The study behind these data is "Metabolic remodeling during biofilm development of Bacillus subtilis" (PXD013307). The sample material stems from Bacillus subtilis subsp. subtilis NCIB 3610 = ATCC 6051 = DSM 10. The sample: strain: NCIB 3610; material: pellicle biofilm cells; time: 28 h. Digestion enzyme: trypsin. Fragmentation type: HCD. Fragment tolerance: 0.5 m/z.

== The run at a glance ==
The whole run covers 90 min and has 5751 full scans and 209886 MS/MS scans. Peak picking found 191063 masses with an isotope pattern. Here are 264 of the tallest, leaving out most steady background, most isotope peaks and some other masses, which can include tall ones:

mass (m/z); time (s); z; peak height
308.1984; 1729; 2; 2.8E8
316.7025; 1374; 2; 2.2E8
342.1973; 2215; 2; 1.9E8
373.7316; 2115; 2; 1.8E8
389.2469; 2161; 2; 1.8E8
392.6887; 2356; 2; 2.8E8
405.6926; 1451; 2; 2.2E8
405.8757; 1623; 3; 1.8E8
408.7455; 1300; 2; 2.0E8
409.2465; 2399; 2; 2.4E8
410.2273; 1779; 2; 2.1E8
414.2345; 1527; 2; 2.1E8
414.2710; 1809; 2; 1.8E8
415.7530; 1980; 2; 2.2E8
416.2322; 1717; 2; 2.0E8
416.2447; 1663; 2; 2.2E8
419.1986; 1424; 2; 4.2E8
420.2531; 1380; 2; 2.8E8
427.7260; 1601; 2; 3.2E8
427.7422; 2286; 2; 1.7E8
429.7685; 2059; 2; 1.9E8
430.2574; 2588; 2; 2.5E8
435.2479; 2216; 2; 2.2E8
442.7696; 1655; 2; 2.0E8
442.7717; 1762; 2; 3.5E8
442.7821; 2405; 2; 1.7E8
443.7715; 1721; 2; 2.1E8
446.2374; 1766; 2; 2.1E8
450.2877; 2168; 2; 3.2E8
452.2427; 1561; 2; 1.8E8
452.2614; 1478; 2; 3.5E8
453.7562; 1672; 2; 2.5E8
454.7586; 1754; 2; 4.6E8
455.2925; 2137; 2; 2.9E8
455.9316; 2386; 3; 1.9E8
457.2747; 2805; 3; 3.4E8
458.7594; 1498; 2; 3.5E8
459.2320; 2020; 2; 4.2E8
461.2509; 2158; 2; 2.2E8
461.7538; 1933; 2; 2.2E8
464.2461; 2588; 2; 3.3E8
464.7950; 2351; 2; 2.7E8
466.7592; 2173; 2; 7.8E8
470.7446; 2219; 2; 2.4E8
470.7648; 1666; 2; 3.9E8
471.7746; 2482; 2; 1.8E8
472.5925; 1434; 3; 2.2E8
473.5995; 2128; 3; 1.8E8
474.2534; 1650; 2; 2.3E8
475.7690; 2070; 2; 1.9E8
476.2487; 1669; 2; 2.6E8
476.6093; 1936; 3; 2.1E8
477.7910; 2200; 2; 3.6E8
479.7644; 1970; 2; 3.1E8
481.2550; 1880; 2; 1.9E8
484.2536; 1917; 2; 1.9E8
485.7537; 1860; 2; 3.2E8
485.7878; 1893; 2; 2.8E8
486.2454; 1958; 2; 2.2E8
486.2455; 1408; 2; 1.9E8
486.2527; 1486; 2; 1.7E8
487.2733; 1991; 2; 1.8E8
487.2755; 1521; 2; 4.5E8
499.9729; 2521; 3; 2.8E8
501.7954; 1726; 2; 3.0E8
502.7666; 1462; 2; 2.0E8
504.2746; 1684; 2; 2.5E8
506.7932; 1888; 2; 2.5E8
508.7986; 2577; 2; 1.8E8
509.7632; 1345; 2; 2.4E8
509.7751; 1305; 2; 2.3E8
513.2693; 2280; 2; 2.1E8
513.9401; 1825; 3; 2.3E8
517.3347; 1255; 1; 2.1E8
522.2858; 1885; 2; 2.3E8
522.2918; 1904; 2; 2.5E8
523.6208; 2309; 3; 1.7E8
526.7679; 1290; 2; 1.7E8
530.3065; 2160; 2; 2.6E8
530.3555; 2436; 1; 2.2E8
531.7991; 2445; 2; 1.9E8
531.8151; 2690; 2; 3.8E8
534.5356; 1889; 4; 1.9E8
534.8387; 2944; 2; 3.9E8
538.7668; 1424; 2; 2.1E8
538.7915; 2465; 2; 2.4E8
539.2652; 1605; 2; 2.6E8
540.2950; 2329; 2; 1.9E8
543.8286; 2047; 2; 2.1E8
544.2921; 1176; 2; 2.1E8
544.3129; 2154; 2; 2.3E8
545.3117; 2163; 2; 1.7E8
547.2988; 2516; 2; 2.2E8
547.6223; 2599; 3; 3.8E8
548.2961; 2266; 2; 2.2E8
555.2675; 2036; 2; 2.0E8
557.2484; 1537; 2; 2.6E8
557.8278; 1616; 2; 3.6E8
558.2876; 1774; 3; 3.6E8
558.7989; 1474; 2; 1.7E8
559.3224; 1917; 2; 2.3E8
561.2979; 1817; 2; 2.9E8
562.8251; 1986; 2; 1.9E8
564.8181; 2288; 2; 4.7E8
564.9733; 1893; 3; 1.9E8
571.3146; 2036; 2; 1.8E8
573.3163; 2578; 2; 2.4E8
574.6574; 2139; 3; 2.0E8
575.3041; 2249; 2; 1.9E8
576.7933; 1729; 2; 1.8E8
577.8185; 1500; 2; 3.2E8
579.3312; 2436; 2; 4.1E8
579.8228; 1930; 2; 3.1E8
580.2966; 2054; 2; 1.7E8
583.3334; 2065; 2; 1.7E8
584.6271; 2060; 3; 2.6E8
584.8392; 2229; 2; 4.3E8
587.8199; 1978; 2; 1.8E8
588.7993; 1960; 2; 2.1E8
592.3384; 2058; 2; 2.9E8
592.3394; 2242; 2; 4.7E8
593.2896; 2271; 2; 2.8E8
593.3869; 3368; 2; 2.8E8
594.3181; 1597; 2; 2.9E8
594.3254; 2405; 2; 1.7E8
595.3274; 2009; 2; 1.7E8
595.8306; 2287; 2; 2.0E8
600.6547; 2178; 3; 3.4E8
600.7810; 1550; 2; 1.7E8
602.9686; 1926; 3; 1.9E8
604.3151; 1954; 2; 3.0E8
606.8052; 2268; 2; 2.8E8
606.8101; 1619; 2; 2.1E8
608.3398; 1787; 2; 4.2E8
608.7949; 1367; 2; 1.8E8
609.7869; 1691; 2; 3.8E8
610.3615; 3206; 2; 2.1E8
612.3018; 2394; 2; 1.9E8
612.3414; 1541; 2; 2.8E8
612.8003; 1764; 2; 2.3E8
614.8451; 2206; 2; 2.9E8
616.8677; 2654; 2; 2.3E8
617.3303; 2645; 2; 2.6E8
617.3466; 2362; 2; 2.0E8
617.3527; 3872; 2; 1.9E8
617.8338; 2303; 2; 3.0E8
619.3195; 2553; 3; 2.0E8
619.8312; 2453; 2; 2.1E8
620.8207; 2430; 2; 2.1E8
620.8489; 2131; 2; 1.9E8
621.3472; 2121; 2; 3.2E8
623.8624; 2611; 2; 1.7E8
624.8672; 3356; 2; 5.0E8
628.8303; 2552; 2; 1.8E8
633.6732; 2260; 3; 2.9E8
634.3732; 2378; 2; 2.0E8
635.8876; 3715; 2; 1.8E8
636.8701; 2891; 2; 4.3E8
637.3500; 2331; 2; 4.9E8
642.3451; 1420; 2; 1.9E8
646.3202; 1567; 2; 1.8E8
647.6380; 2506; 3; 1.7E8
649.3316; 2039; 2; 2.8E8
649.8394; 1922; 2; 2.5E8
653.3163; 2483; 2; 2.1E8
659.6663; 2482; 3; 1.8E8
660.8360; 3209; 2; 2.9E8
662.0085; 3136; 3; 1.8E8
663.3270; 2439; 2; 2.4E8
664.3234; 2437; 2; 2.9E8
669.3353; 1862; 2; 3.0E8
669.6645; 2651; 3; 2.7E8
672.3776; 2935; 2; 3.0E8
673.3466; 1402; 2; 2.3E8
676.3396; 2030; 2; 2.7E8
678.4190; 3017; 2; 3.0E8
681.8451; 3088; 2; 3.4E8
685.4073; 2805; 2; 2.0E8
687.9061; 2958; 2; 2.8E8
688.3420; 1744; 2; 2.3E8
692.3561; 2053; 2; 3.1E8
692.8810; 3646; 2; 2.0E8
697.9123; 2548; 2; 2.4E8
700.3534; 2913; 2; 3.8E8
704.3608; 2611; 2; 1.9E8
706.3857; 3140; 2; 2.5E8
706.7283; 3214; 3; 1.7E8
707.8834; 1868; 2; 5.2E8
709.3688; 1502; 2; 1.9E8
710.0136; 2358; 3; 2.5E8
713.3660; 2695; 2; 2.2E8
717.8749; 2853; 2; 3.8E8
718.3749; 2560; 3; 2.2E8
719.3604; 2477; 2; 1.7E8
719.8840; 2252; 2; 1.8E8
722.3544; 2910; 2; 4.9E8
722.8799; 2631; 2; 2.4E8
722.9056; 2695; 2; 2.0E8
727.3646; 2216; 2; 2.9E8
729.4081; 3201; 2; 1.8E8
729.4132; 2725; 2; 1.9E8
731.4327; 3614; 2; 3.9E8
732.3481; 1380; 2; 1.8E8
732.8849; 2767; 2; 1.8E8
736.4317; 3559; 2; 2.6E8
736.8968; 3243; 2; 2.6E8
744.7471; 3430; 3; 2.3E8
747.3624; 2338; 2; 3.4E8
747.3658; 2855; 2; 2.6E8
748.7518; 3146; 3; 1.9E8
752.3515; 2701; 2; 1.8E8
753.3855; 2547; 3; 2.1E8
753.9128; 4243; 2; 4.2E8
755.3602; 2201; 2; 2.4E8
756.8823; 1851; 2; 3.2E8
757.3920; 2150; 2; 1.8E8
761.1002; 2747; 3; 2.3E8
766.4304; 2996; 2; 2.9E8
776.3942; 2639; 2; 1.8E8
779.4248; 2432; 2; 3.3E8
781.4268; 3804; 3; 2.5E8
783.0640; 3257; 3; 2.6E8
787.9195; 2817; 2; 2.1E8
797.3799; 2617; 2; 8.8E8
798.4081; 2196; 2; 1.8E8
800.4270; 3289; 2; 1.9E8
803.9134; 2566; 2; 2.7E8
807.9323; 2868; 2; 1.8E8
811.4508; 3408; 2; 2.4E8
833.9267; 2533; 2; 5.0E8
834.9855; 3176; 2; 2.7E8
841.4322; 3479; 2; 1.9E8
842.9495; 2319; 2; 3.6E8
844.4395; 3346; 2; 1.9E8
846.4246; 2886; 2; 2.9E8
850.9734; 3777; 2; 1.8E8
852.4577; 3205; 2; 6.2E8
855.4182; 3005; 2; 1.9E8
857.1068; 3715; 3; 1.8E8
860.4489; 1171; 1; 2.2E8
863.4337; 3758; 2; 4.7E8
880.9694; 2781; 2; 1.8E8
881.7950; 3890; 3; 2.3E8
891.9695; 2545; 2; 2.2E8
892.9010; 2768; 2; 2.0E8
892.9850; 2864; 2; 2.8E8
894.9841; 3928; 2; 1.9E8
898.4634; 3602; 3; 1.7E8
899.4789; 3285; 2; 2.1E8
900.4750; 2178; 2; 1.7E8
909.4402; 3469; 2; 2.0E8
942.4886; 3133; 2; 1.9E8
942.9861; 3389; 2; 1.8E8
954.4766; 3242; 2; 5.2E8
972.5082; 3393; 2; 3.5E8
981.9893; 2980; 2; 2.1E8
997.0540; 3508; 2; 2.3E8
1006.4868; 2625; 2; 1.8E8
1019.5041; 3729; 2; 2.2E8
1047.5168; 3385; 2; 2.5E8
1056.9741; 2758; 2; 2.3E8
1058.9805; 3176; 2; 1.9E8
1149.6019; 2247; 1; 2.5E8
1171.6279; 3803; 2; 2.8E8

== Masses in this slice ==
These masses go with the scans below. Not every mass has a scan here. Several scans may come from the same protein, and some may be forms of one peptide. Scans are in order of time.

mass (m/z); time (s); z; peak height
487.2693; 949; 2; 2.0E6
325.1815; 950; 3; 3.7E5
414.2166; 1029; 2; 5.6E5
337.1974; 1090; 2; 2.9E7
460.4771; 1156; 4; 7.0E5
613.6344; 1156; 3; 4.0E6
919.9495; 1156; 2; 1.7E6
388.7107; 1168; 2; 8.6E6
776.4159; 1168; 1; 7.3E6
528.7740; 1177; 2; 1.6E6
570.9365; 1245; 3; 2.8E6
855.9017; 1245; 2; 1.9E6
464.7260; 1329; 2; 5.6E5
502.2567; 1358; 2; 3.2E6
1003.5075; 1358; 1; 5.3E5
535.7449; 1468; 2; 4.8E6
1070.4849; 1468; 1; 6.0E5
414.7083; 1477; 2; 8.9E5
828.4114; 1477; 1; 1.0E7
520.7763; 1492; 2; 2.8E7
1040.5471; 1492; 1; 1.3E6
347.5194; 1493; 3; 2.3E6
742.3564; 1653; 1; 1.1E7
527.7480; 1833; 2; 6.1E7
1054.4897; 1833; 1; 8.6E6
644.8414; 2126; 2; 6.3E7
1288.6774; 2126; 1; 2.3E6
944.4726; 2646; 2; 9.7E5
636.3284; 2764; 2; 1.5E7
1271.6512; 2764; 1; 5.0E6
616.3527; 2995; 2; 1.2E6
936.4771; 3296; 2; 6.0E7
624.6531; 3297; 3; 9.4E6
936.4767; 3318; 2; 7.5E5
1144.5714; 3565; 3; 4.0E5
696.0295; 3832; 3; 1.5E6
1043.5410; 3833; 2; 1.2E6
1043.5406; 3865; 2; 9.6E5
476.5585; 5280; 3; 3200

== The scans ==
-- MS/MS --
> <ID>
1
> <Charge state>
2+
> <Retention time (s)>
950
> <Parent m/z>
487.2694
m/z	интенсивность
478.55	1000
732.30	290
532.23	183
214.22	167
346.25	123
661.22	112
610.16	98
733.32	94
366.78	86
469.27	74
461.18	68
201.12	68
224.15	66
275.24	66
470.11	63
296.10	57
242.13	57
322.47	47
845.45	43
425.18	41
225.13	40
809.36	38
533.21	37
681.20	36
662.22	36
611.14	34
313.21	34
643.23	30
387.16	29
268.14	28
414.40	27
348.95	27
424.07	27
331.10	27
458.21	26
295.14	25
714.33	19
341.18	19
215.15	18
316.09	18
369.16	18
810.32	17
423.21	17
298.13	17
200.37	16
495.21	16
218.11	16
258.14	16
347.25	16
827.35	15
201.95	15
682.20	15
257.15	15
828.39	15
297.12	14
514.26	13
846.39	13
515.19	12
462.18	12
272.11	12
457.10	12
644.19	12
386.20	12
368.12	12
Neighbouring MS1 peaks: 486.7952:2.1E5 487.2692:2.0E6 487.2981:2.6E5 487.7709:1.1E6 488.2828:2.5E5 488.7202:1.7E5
Proposed peptide: QLAEADAKK
Confidence in the match: 99%
Close rivals: none found
Labelled peaks:
214.22 → a2
224.15 → b2-H2O
242.13 → b2
275.24 → y2
295.14 → b3-H2O
296.10 → b3-NH3
313.21 → b3
331.10 → y6(2+)
346.25 → y3
366.78 → y7(2+)
424.07 → b4-H2O
425.18 → b4-NH3
461.18 → y4
462.18 → y4 13C
478.55 → precursor-H2O(2+)
532.23 → y5
533.21 → y5 13C
610.16 → b6-H2O
643.23 → y6-H2O
644.19 → y6-H2O 13C
661.22 → y6
662.22 → y6 13C
681.20 → b7-H2O
732.30 → y7
733.32 → y7 13C
809.36 → b8-H2O
845.45 → y8
846.39 → y8 13C

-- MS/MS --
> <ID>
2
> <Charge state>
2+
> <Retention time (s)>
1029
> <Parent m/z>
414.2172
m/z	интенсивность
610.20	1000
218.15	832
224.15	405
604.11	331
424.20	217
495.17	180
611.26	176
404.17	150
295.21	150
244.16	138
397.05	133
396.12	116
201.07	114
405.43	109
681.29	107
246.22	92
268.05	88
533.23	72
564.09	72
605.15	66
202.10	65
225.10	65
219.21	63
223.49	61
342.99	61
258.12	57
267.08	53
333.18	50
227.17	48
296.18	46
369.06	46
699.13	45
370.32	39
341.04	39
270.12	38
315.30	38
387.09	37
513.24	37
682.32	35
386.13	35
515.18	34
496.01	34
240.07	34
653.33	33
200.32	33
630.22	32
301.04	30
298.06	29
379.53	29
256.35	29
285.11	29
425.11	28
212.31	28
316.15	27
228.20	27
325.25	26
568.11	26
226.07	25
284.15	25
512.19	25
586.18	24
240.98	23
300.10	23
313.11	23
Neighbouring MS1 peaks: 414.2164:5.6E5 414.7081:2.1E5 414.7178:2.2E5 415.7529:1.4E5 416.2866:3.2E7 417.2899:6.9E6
Proposed peptide: unassigned

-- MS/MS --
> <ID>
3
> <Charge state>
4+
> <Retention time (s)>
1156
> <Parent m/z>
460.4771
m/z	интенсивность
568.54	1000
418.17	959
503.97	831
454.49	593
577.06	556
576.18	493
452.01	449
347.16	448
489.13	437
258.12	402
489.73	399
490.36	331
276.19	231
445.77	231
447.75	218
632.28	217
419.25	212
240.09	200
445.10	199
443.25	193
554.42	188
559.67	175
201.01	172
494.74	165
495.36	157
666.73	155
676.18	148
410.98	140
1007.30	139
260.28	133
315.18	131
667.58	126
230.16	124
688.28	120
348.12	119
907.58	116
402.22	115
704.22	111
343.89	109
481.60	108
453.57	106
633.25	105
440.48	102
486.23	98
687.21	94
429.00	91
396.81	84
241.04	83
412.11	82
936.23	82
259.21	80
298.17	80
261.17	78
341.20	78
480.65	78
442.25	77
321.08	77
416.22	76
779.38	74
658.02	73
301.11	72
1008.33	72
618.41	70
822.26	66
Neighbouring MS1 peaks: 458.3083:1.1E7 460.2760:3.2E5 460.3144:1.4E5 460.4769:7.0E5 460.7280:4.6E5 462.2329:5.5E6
Proposed peptide: KADADRYSVEQSAAAEK
Confidence in the match: 99%
Close rivals: none found
Labelled peaks:
276.19 → y2
298.17 → b3-NH3
315.18 → b3
347.16 → y3
410.98 → b7(2+)
418.17 → y4
419.25 → y4 13C
454.49 → b8(2+)
489.13 → y5
494.74 → b9-H2O(2+)
503.97 → b9(2+)
568.54 → b10(2+)
576.18 → y6
632.28 → b11(2+)
676.18 → b12(2+)
687.21 → y7-NH3
704.22 → y7
907.58 → b8

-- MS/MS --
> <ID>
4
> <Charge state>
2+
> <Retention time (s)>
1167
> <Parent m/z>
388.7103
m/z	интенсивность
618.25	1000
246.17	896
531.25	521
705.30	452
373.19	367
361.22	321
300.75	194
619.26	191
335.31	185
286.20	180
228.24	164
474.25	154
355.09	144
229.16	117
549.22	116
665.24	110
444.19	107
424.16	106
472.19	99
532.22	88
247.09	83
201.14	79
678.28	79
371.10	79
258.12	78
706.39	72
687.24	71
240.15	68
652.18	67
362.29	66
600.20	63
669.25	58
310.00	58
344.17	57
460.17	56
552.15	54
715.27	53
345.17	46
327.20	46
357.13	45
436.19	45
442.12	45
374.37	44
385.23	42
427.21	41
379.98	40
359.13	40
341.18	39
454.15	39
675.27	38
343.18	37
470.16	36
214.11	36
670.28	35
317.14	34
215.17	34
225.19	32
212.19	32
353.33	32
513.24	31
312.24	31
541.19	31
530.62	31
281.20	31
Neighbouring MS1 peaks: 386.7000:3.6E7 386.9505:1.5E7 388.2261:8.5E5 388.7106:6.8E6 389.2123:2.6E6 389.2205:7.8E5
Proposed peptide: ASSGIDVK
Confidence in the match: 99%
Close rivals: none found
Labelled peaks:
246.17 → y2
300.75 → y6-H2O(2+)
343.18 → y3-H2O
361.22 → y3
362.29 → y3 13C
474.25 → y4
531.25 → y5
532.22 → y5 13C
618.25 → y6
619.26 → y6 13C
705.30 → y7
706.39 → y7 13C

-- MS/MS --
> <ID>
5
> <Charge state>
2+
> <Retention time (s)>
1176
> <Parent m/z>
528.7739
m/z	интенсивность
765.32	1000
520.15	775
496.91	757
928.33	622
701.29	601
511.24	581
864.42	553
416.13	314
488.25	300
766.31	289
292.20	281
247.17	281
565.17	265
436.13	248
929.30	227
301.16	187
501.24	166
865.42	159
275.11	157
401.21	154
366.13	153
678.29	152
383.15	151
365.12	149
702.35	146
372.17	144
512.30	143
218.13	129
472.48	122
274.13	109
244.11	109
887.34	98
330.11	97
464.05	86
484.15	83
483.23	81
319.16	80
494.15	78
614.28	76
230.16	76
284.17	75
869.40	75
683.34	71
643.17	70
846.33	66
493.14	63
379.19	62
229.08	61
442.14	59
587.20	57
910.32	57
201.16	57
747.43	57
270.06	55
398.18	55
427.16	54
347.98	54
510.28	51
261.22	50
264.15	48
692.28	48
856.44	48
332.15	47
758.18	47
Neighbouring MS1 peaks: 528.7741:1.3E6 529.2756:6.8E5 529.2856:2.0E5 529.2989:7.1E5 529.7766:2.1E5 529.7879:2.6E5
Proposed peptide: KYSIEAM[+15.9949]AK
Confidence in the match: 99%
Close rivals: none found
Labelled peaks:
201.16 → y2-NH3
218.13 → y2
264.15 → a2
274.13 → b2-H2O
275.11 → b2-NH3
292.20 → b2
365.12 → y3
379.19 → b3
383.15 → y7(2+)
436.13 → y4
565.17 → y5
678.29 → y6
692.28 → b6
765.32 → y7
766.31 → y7 13C
928.33 → y8
929.30 → y8 13C

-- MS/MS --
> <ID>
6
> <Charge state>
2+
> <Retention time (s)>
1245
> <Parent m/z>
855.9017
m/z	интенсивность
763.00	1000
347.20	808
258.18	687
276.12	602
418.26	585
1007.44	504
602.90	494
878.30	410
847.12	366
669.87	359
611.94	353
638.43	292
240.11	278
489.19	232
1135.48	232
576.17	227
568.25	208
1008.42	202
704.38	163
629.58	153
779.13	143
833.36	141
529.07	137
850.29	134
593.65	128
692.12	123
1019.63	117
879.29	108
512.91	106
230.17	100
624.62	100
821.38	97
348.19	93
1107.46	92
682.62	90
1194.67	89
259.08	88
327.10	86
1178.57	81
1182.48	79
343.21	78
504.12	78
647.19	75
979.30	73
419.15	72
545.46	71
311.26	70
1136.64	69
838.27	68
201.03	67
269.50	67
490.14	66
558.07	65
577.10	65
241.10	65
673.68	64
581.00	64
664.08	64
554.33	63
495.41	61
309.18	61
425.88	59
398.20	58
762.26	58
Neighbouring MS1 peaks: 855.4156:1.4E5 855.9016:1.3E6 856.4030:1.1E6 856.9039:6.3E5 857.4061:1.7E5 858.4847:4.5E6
Against scan 3, this peptide measures about 128.09 Da lighter. Shared peaks include scan 3's y2, y3, y4, y5, y6 and y7. Moved by the same mass, divided by the ion's charge: scan 3's b8 to 779.13 (b7 here), b11(2+) to 568.25 (b10(2+) here), b12(2+) to 611.94 (b11(2+) here).
Proposed peptide: ADADRYSVEQSAAAEK
Confidence in the match: 99%
Close rivals: none found
Labelled peaks:
230.17 → a3
240.11 → b3-H2O
258.18 → b3
276.12 → y2
347.20 → y3
418.26 → y4
419.15 → y4 13C
489.19 → y5
490.14 → y5 13C
529.07 → b5
568.25 → b10(2+)
576.17 → y6
577.10 → y6 13C
611.94 → b11(2+)
669.87 → y12(2+)
692.12 → b6
704.38 → y7
762.26 → b7-NH3
763.00 → y14(2+)
779.13 → b7
833.36 → y8
847.12 → precursor-H2O(2+)
878.30 → b8
879.29 → b8 13C
1007.44 → b9
1008.42 → b9 13C
1019.63 → y10
1107.46 → a10
1135.48 → b10
1136.64 → b10 13C
1182.48 → y11

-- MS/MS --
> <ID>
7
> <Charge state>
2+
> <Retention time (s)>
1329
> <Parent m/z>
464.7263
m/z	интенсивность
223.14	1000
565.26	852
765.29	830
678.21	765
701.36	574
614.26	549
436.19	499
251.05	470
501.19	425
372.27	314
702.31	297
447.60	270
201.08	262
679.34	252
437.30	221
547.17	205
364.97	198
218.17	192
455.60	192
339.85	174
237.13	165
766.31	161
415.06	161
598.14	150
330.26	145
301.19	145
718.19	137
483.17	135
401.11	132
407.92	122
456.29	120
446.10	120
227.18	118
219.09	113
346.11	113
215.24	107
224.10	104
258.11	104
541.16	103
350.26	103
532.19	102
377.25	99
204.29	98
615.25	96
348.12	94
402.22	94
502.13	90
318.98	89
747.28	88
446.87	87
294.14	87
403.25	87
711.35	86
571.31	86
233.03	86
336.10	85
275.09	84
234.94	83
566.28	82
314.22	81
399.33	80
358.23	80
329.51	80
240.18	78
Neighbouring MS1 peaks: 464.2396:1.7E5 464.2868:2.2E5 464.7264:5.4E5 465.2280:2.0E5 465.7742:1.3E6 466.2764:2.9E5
Compared with scan 5, the neutral mass is about 128.10 Da lighter. The peaks in common include scan 5's y2, y4, y5, y6 and y7. Shifted by that mass: scan 5's b3 to 251.05 (b2 here).
Proposed peptide: YSIEAM[+15.9949]AK
Confidence in the match: 99%
Close rivals: none found
Labelled peaks:
201.08 → y2-NH3
218.17 → y2
223.14 → a2
233.03 → b2-H2O
251.05 → b2
336.10 → a3
346.11 → b3-H2O
348.12 → y3-NH3
436.19 → y4
455.60 → precursor-H2O(2+)
565.26 → y5
566.28 → y5 13C
678.21 → y6
679.34 → y6 13C
747.28 → y7-H2O
765.29 → y7
766.31 → y7 13C

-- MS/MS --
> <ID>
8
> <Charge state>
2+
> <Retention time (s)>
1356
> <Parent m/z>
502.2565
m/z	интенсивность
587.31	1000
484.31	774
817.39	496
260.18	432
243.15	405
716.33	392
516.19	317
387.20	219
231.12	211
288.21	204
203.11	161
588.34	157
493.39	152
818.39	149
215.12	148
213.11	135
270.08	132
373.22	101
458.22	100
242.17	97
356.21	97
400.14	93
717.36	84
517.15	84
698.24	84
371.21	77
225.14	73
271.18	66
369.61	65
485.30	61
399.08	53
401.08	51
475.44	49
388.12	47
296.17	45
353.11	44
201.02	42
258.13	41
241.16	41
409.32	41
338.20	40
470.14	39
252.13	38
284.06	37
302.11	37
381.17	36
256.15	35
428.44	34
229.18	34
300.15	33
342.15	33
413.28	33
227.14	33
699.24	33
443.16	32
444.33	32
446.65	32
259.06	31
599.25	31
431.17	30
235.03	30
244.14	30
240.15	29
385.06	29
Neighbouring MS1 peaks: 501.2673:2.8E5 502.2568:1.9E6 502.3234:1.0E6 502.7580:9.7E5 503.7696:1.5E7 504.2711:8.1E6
Proposed peptide: GETEAEVIR
Confidence in the match: 99%
Close rivals: none found
Labelled peaks:
260.18 → a3
270.08 → b3-H2O
288.21 → y2
387.20 → y3
388.12 → y3 13C
399.08 → b4-H2O
400.14 → y7-H2O(2+) or b4-NH3
470.14 → b5-H2O
493.39 → precursor-H2O(2+)
516.19 → y4
517.15 → y4 13C
587.31 → y5
588.34 → y5 13C
599.25 → b6-H2O
698.24 → b7-H2O
699.24 → b7-H2O 13C
716.33 → y6
717.36 → y6 13C
817.39 → y7
818.39 → y7 13C

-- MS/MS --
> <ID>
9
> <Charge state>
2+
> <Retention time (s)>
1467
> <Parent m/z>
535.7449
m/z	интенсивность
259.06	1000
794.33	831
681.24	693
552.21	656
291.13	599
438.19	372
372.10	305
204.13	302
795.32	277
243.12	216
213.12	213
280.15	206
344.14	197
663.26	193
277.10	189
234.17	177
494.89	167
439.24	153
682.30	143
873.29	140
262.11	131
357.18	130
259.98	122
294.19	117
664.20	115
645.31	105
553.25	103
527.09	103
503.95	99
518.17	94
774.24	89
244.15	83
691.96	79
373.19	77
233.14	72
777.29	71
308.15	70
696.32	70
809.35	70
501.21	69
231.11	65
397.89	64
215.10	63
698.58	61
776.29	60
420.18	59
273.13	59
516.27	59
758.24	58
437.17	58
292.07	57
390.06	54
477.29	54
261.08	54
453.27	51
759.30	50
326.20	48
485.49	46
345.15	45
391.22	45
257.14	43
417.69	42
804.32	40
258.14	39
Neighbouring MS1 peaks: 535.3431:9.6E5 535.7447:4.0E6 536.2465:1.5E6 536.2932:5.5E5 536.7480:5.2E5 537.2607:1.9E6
Proposed peptide: EM[+15.9949]LENFSGK
Confidence in the match: 99%
Close rivals: none found
Labelled peaks:
204.13 → y2
259.06 → b2-H2O
273.13 → y3-H2O
277.10 → b2
291.13 → y3
372.10 → b3-H2O
373.19 → b3-H2O 13C
390.06 → b3
420.18 → y4-H2O
438.19 → y4
439.24 → y4 13C
501.21 → b4-H2O
552.21 → y5
553.25 → y5 13C
663.26 → y6-H2O
681.24 → y6
682.30 → y6 13C
776.29 → y7-H2O
777.29 → y7-NH3
794.33 → y7
795.32 → y7 13C

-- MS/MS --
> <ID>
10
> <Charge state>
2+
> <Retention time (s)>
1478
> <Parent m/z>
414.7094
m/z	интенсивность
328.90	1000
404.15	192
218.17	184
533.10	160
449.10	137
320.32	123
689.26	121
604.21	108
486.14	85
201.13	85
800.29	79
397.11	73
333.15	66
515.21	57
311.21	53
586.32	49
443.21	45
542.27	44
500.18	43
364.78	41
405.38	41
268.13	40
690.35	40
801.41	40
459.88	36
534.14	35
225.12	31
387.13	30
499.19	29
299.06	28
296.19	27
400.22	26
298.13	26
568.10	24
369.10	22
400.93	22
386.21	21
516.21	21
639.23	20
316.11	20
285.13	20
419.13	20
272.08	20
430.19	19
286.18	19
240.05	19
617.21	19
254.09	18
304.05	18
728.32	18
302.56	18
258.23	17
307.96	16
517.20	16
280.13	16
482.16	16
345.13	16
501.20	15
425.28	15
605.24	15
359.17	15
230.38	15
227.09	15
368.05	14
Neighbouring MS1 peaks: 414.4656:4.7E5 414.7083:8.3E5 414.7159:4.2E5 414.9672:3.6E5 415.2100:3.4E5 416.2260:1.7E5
Proposed peptide: [-17.0265]-QLAEADAK
Confidence in the match: 99%
Close rivals: none found
Labelled peaks:
201.13 → y2-NH3
218.17 → y2
225.12 → b2
268.13 → a3
296.19 → b3
316.11 → y3-NH3
333.15 → y3
386.21 → y4-H2O
387.13 → y4-NH3
397.11 → a4
404.15 → y4
515.21 → y5-H2O
533.10 → y5
534.14 → y5 13C
586.32 → y6-H2O
604.21 → y6
605.24 → y6 13C

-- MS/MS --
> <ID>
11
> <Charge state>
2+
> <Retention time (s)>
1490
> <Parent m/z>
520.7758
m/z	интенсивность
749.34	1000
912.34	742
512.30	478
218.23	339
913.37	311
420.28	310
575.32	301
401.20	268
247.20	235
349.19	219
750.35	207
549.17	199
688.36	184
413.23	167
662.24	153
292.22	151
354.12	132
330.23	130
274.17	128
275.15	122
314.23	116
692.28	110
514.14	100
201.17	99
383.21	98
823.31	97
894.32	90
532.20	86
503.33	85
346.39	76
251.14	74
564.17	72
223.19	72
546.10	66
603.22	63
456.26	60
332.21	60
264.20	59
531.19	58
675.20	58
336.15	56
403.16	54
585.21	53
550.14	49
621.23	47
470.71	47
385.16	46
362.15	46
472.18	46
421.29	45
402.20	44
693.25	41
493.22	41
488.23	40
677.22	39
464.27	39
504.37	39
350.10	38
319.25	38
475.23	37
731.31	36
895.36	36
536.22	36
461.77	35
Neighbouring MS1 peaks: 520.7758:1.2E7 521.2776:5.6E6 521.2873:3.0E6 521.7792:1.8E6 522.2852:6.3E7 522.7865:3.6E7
Compared with scan 5, this peptide measures about 16.00 Da lighter. The peaks in common include that scan's b2, b6 and y2. Moved by the same mass: scan 5's y3 to 349.19, y4 to 420.28, y5 to 549.17, y6 to 662.24, y7 to 749.34.
Proposed peptide: KYSIEAMAK
Confidence in the match: 99%
Close rivals: none found
Labelled peaks:
201.17 → y2-NH3
218.23 → y2
264.20 → a2
274.17 → b2-H2O
292.22 → b2
349.19 → y3
350.10 → y3 13C
362.15 → b3-NH3
420.28 → y4
421.29 → y4 13C
464.27 → a4
475.23 → b4-NH3
531.19 → y5-H2O
532.20 → y5-NH3
549.17 → y5
550.14 → y5 13C
603.22 → b5-H2O
621.23 → b5
662.24 → y6
675.20 → b6-NH3
692.28 → b6
693.25 → b6 13C
731.31 → y7-H2O
749.34 → y7
750.35 → y7 13C
823.31 → b7
894.32 → b8
912.34 → y8
913.37 → y8 13C

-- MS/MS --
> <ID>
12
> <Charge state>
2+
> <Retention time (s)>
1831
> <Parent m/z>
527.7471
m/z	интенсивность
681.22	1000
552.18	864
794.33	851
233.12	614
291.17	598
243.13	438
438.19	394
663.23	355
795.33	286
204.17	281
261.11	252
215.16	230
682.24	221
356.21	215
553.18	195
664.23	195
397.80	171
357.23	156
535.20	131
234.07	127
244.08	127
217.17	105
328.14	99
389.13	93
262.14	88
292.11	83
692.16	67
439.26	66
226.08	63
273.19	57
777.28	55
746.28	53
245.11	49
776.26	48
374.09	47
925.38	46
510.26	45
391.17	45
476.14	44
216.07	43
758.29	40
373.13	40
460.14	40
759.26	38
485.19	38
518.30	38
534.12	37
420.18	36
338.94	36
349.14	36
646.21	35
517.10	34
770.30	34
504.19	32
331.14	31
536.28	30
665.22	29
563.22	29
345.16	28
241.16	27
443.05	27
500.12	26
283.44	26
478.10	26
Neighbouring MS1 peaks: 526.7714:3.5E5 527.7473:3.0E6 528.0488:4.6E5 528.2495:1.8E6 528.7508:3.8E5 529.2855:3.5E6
Against scan 9, this peptide measures about 16.00 Da lighter. Recurring here: scan 9's y2, y3, y4, y5, y6 and y7. Moved by the same mass: that scan's b2 to 261.11, b3 to 374.09.
Proposed peptide: EMLENFSGK
Confidence in the match: 99%
Close rivals: none found
Labelled peaks:
204.17 → y2
233.12 → a2
243.13 → b2-H2O
261.11 → b2
273.19 → y3-H2O
291.17 → y3
356.21 → b3-H2O
374.09 → b3
397.80 → y7(2+)
420.18 → y4-H2O
438.19 → y4
439.26 → y4 13C
485.19 → b4-H2O
535.20 → y5-NH3
536.28 → y5-NH3 13C
552.18 → y5
553.18 → y5 13C
681.22 → y6
682.24 → y6 13C
746.28 → b6-H2O
776.26 → y7-H2O
777.28 → y7-NH3
794.33 → y7
795.33 → y7 13C
925.38 → y8

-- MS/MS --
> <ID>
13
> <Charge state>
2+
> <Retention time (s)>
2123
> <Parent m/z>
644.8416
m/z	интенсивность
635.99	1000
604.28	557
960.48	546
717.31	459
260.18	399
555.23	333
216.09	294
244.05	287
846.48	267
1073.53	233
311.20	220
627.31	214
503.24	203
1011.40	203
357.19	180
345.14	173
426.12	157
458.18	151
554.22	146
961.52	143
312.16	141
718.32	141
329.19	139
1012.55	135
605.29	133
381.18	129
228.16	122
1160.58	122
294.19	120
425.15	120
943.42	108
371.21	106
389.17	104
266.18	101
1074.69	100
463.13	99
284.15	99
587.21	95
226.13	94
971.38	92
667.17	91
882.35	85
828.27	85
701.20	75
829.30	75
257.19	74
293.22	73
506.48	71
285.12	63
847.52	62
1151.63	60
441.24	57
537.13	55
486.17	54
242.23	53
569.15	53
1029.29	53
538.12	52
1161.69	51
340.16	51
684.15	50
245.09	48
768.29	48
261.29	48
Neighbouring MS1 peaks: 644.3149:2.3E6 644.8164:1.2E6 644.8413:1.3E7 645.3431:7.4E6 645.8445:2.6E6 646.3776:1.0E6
Proposed peptide: QSINELTNEIK
Confidence in the match: 99%
Close rivals: none found
Labelled peaks:
216.09 → b2
242.23 → y2-H2O
260.18 → y2
311.20 → b3-H2O
329.19 → b3
371.21 → y3-H2O
389.17 → y3
425.15 → b4-H2O
426.12 → b4-NH3
486.17 → y4-NH3
503.24 → y4
554.22 → b5-H2O
555.23 → b5-NH3
604.28 → y5
605.29 → y5 13C
635.99 → precursor-H2O(2+)
717.31 → y6
718.32 → y6 13C
768.29 → b7-H2O
846.48 → y7
847.52 → y7 13C
882.35 → b8-H2O
943.42 → y8-NH3
960.48 → y8
961.52 → y8 13C
1011.40 → b9-H2O
1012.55 → b9-H2O 13C
1073.53 → y9
1074.69 → y9 13C
1160.58 → y10
1161.69 → y10 13C

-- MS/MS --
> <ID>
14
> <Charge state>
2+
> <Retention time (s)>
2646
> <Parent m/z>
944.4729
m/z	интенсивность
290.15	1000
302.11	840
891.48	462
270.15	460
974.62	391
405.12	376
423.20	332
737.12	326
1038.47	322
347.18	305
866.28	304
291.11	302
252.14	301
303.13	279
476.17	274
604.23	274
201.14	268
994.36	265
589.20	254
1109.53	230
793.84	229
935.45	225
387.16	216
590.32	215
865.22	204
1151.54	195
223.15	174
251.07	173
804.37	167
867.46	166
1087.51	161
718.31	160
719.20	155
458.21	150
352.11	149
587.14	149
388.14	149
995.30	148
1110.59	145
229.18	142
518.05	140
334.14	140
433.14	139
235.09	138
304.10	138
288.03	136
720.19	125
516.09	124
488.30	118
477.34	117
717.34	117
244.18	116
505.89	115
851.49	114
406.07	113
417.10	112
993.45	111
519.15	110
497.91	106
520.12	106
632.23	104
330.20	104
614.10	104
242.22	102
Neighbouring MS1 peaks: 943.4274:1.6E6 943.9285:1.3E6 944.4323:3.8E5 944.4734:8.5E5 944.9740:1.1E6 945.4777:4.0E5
Proposed peptide: VTSYATNLM[+15.9949]SSLQESLK
Confidence in the match: 99%
Close rivals: none found
Labelled peaks:
201.14 → b2
242.22 → y2-H2O
270.15 → b3-H2O
288.03 → b3
330.20 → y3-NH3
347.18 → y3
423.20 → a4
433.14 → b4-H2O
458.21 → y4-H2O
476.17 → y4
477.34 → y4 13C
604.23 → y5
717.34 → y6
737.12 → b7
804.37 → y7
891.48 → y8
935.45 → precursor-H2O(2+)
1038.47 → y9
1151.54 → y10

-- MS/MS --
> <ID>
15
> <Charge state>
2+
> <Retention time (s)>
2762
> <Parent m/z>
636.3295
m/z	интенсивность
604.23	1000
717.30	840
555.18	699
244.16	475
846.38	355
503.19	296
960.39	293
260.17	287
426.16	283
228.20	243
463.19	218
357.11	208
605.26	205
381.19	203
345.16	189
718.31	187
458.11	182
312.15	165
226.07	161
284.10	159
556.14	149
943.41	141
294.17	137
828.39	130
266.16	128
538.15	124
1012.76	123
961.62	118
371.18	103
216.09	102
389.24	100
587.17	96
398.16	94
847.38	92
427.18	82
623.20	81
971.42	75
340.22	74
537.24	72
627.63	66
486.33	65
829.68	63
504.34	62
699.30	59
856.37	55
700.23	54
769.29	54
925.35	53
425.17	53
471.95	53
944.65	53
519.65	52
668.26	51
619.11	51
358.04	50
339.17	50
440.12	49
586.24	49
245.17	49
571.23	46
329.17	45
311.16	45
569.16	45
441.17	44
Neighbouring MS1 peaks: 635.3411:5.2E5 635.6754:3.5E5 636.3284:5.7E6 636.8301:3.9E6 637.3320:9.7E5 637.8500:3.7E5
Against scan 13, this peptide measures about 17.02 Da lighter. Recurring here: scan 13's y2, y3, y4, y5, y6, y7 and y8. Shifted by that mass: scan 13's b3 to 312.15.
Proposed peptide: [-17.0265]-QSINELTNEIK
Confidence in the match: 99%
Close rivals: none found
Labelled peaks:
260.17 → y2
284.10 → a3
294.17 → b3-H2O
312.15 → b3
371.18 → y3-H2O
389.24 → y3
398.16 → a4
426.16 → b4
427.18 → b4 13C
503.19 → y4
504.34 → y4 13C
538.15 → b5-NH3
555.18 → b5
556.14 → b5 13C
586.24 → y5-H2O
604.23 → y5
605.26 → y5 13C
668.26 → b6
699.30 → y6-H2O
717.30 → y6
718.31 → y6 13C
769.29 → b7
828.39 → y7-H2O
846.38 → y7
847.38 → y7 13C
943.41 → y8-NH3
960.39 → y8

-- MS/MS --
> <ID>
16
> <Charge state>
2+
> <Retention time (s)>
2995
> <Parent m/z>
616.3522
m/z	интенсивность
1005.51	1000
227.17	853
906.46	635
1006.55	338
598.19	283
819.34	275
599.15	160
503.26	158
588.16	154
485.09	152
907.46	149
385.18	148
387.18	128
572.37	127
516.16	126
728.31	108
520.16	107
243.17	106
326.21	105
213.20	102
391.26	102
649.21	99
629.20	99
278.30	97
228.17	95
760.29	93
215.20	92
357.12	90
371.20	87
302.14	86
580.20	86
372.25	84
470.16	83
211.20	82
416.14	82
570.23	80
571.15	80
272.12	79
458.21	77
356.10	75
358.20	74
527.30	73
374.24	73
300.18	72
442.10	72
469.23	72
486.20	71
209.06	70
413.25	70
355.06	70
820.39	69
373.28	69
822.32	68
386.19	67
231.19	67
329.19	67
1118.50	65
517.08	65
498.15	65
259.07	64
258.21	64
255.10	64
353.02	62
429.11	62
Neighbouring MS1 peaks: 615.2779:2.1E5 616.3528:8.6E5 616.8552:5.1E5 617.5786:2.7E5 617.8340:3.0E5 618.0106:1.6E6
Proposed peptide: IIVSGLEEIMK
Confidence in the match: 99%
Close rivals: none found
Labelled peaks:
209.06 → b2-H2O
227.17 → b2
326.21 → b3
374.24 → y3-NH3
385.18 → a4
391.26 → y3
413.25 → b4
470.16 → b5
503.26 → y4-NH3 or y9(2+)
520.16 → y4
649.21 → y5
819.34 → y7
820.39 → y7 13C
906.46 → y8
907.46 → y8 13C
1005.51 → y9
1006.55 → y9 13C
1118.50 → y10

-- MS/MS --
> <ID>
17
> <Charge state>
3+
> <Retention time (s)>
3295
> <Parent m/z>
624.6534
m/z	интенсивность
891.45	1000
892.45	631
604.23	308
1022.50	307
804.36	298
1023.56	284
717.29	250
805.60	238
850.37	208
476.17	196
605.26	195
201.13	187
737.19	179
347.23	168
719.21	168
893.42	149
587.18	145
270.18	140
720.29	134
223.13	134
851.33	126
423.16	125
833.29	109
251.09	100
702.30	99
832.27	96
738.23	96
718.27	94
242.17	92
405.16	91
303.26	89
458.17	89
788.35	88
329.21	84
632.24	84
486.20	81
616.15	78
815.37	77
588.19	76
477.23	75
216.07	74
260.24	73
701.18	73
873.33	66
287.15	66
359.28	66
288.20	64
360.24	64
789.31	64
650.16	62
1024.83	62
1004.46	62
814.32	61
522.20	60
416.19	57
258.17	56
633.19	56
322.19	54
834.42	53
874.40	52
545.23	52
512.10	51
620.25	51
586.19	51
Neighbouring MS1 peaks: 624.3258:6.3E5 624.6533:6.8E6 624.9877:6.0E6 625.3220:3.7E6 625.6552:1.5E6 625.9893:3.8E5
Compared with scan 14, the neutral mass is about 15.99 Da lighter. Shared peaks include scan 14's b2, b7, y3, y4, y5, y6, y7 and y8. Moved by the same mass: that scan's y9 to 1022.50.
Proposed peptide: VTSYATNLMSSLQESLK
Confidence in the match: 99%
Close rivals: none found
Labelled peaks:
201.13 → b2
242.17 → y2-H2O
329.21 → y3-H2O
347.23 → y3
359.28 → y6(2+)
423.16 → a4
458.17 → y4-H2O
476.17 → y4
477.23 → y4 13C
522.20 → b5
586.19 → y5-H2O
604.23 → y5
702.30 → y13-H2O(2+)
717.29 → y6
718.27 → y6 13C
719.21 → b7-H2O
737.19 → b7
738.23 → b7 13C
804.36 → y7
833.29 → b8-NH3
834.42 → b8-NH3 13C
850.37 → b8
851.33 → b8 13C
891.45 → y8
892.45 → y8 13C
1004.46 → y9-H2O
1022.50 → y9

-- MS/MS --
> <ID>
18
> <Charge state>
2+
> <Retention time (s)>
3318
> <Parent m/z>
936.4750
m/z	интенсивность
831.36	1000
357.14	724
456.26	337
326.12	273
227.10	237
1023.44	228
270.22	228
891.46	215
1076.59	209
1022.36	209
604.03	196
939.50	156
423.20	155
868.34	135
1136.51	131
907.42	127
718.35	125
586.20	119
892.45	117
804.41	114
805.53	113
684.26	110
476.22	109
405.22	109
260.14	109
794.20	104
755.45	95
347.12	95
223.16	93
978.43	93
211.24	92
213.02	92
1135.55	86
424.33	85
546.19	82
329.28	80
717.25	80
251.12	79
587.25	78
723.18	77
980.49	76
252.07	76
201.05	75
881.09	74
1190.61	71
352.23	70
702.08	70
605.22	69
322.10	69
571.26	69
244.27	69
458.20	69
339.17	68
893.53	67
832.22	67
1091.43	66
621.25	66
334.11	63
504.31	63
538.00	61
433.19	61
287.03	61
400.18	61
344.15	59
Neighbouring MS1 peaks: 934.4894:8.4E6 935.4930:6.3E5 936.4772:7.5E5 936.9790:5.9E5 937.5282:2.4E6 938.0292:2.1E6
The same neutral mass as scan 17, at another charge and at about the same time. Shared peaks include scan 17's b2, y3, y4, y6, y7, y8 and y9.
Proposed peptide: VTSYATNLMSSLQESLK
Confidence in the match: 99%
Close rivals: none found
Labelled peaks:
201.05 → b2
260.14 → y2 or a3
270.22 → b3-H2O
347.12 → y3
423.20 → a4
433.19 → b4-H2O
458.20 → y4-H2O
476.22 → y4
504.31 → b5-H2O
586.20 → y5-H2O
717.25 → y6
804.41 → y7
891.46 → y8
892.45 → y8 13C
1022.36 → y9
1135.55 → y10

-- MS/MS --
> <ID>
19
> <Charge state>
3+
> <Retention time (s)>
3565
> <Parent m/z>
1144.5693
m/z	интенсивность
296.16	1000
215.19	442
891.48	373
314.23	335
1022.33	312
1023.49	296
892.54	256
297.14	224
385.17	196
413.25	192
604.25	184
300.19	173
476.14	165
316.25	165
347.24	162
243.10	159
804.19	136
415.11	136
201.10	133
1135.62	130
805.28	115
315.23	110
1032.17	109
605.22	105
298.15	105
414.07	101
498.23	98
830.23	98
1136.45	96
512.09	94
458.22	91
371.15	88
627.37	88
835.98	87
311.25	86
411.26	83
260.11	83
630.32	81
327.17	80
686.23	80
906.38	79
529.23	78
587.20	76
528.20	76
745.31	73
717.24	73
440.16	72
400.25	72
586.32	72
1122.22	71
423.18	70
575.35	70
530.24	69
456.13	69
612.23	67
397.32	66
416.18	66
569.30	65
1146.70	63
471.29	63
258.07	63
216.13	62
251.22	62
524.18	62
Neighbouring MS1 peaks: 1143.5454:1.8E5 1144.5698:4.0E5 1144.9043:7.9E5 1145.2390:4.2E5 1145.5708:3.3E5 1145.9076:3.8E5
Against scan 17, this peptide measures about 1559.75 Da heavier. Shared peaks include that scan's y3, y4, y5, y8 and y9.
Proposed peptide: ITVVDTGGSGESSGANKVTSYATNLMSSLQESLK
Confidence in the match: 90%
Close rivals: none found
Labelled peaks:
215.19 → b2
260.11 → y2
296.16 → b3-H2O
314.23 → b3
347.24 → y3
413.25 → b4
458.22 → y4-H2O
476.14 → y4
528.20 → b5
586.32 → y5-H2O
587.20 → y5-NH3
604.25 → y5
686.23 → b7
891.48 → y8
892.54 → y8 13C
1022.33 → y9
1135.62 → y10
1136.45 → y10 13C

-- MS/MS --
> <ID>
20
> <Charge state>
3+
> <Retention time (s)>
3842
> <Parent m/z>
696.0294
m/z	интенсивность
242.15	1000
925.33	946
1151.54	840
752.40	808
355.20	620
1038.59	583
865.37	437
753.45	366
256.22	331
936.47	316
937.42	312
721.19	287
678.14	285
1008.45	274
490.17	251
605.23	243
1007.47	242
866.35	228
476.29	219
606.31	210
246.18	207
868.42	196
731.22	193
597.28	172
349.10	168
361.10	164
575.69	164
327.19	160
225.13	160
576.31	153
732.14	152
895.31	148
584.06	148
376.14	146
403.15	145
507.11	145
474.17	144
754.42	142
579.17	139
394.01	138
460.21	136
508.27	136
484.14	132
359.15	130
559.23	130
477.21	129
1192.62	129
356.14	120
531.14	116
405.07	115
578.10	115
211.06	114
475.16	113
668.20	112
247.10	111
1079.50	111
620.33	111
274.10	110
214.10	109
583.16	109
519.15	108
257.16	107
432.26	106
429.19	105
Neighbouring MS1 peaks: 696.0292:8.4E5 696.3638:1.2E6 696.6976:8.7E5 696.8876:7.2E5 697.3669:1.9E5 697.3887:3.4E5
Proposed peptide: IAAAFEQYGQAAIFDMIVK
Confidence in the match: 99%
Close rivals: none found
Labelled peaks:
246.18 → y2
256.22 → b3
327.19 → b4
359.15 → y3
474.17 → b5
476.29 → b9(2+)
490.17 → y4
575.69 → b11(2+)
597.28 → y11(2+)
605.23 → y5
678.14 → y12(2+)
731.22 → b7
752.40 → y6
753.45 → y6 13C
865.37 → y7
866.35 → y7 13C
936.47 → y8
1007.47 → y9
1079.50 → b10
1192.62 → y11

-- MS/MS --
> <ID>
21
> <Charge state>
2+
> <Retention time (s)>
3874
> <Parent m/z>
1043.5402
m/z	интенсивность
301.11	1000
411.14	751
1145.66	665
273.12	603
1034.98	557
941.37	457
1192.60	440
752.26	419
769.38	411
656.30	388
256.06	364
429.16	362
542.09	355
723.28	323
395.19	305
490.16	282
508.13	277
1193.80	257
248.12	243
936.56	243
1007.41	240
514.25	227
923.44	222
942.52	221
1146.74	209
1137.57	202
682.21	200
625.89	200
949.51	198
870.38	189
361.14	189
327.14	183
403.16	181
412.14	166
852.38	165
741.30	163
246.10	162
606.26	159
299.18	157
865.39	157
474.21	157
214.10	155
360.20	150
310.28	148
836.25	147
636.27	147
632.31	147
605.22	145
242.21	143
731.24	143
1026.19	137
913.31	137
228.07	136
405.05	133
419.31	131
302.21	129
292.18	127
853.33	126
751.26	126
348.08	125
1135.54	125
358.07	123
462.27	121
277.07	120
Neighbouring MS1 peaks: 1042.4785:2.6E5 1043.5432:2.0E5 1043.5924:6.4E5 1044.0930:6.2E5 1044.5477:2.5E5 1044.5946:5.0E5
Same neutral mass as scan 20, in a different charge state. The peaks in common include that scan's y2, y4, y5, y6, y7, y8, y9 and y11.
Proposed peptide: IAAAFEQYGQAAIFDMIVK
Confidence in the match: 99%
Close rivals: none found
Labelled peaks:
228.07 → a3 or y2-H2O
246.10 → y2
256.06 → b3
299.18 → a4
327.14 → b4
474.21 → b5
490.16 → y4
605.22 → y5
731.24 → b7
752.26 → y6
865.39 → y7
936.56 → y8
1007.41 → y9
1135.54 → y10
1192.60 → y11

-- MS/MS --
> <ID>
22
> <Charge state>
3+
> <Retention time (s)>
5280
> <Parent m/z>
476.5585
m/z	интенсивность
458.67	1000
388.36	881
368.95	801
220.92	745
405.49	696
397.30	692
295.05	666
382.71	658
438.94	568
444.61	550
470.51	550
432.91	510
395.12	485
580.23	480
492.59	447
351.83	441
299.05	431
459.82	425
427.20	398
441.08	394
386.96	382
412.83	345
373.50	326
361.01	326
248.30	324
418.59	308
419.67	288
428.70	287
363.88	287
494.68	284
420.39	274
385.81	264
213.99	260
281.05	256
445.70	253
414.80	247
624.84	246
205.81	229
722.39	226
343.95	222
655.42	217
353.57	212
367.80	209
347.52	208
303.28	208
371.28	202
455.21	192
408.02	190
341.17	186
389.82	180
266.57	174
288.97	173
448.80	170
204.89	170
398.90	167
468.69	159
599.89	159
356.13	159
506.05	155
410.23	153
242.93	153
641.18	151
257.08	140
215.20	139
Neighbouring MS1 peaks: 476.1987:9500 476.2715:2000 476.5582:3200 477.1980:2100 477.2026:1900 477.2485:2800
Proposed peptide: no peptide assigned

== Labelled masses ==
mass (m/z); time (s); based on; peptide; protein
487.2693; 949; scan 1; QLAEADAKK; floT
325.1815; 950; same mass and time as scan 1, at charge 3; QLAEADAKK; floT
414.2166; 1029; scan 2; unlabelled; -
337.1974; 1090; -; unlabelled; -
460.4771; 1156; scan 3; KADADRYSVEQSAAAEK; floT
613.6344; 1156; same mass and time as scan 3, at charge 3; KADADRYSVEQSAAAEK; floT
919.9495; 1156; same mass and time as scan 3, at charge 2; KADADRYSVEQSAAAEK; floT
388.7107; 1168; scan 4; ASSGIDVK; floT
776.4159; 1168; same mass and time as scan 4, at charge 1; ASSGIDVK; floT
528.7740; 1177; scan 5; KYSIEAM[+15.9949]AK; floT
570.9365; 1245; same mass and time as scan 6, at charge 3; ADADRYSVEQSAAAEK; floT
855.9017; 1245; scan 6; ADADRYSVEQSAAAEK; floT
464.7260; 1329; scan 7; YSIEAM[+15.9949]AK; floT
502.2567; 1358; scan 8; GETEAEVIR; floT
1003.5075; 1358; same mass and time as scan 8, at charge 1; GETEAEVIR; floT
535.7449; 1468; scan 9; EM[+15.9949]LENFSGK; floT
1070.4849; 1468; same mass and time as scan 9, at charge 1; EM[+15.9949]LENFSGK; floT
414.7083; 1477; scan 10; [-17.0265]-QLAEADAK; floT
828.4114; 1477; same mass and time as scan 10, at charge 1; [-17.0265]-QLAEADAK; floT
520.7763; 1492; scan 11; KYSIEAMAK; floT
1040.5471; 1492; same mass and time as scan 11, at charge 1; KYSIEAMAK; floT
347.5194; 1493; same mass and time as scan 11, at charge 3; KYSIEAMAK; floT
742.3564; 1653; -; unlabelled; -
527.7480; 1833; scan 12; EMLENFSGK; floT
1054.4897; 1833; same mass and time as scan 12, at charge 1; EMLENFSGK; floT
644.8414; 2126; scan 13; QSINELTNEIK; floT
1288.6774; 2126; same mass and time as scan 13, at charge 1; QSINELTNEIK; floT
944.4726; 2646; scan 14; VTSYATNLM[+15.9949]SSLQESLK; floT
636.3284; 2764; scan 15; [-17.0265]-QSINELTNEIK; floT
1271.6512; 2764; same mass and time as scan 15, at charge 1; [-17.0265]-QSINELTNEIK; floT
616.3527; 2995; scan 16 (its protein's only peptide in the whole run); IIVSGLEEIMK; yyaT (rests on one peptide)
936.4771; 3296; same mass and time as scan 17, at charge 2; VTSYATNLMSSLQESLK; floT
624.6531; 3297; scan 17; VTSYATNLMSSLQESLK; floT
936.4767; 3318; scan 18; VTSYATNLMSSLQESLK; floT
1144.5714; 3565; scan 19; ITVVDTGGSGESSGANKVTSYATNLMSSLQESLK; floT
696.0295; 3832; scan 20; IAAAFEQYGQAAIFDMIVK; floT
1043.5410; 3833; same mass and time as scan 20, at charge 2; IAAAFEQYGQAAIFDMIVK; floT
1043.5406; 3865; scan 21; IAAAFEQYGQAAIFDMIVK; floT
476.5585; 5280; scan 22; unlabelled; -

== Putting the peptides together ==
- Scans 1, 3, 4, 5, 6, 7, 8, 9, 10, 11, 12, 13, 14, 15, 17, 18, 19, 20 and 21: 13 peptides of Flotillin-like protein FloT (floT, O32076). These scans cover residues 321-337, 340-356, 377-385, 398-416, 435-485 and 490-500 of its 509 residues.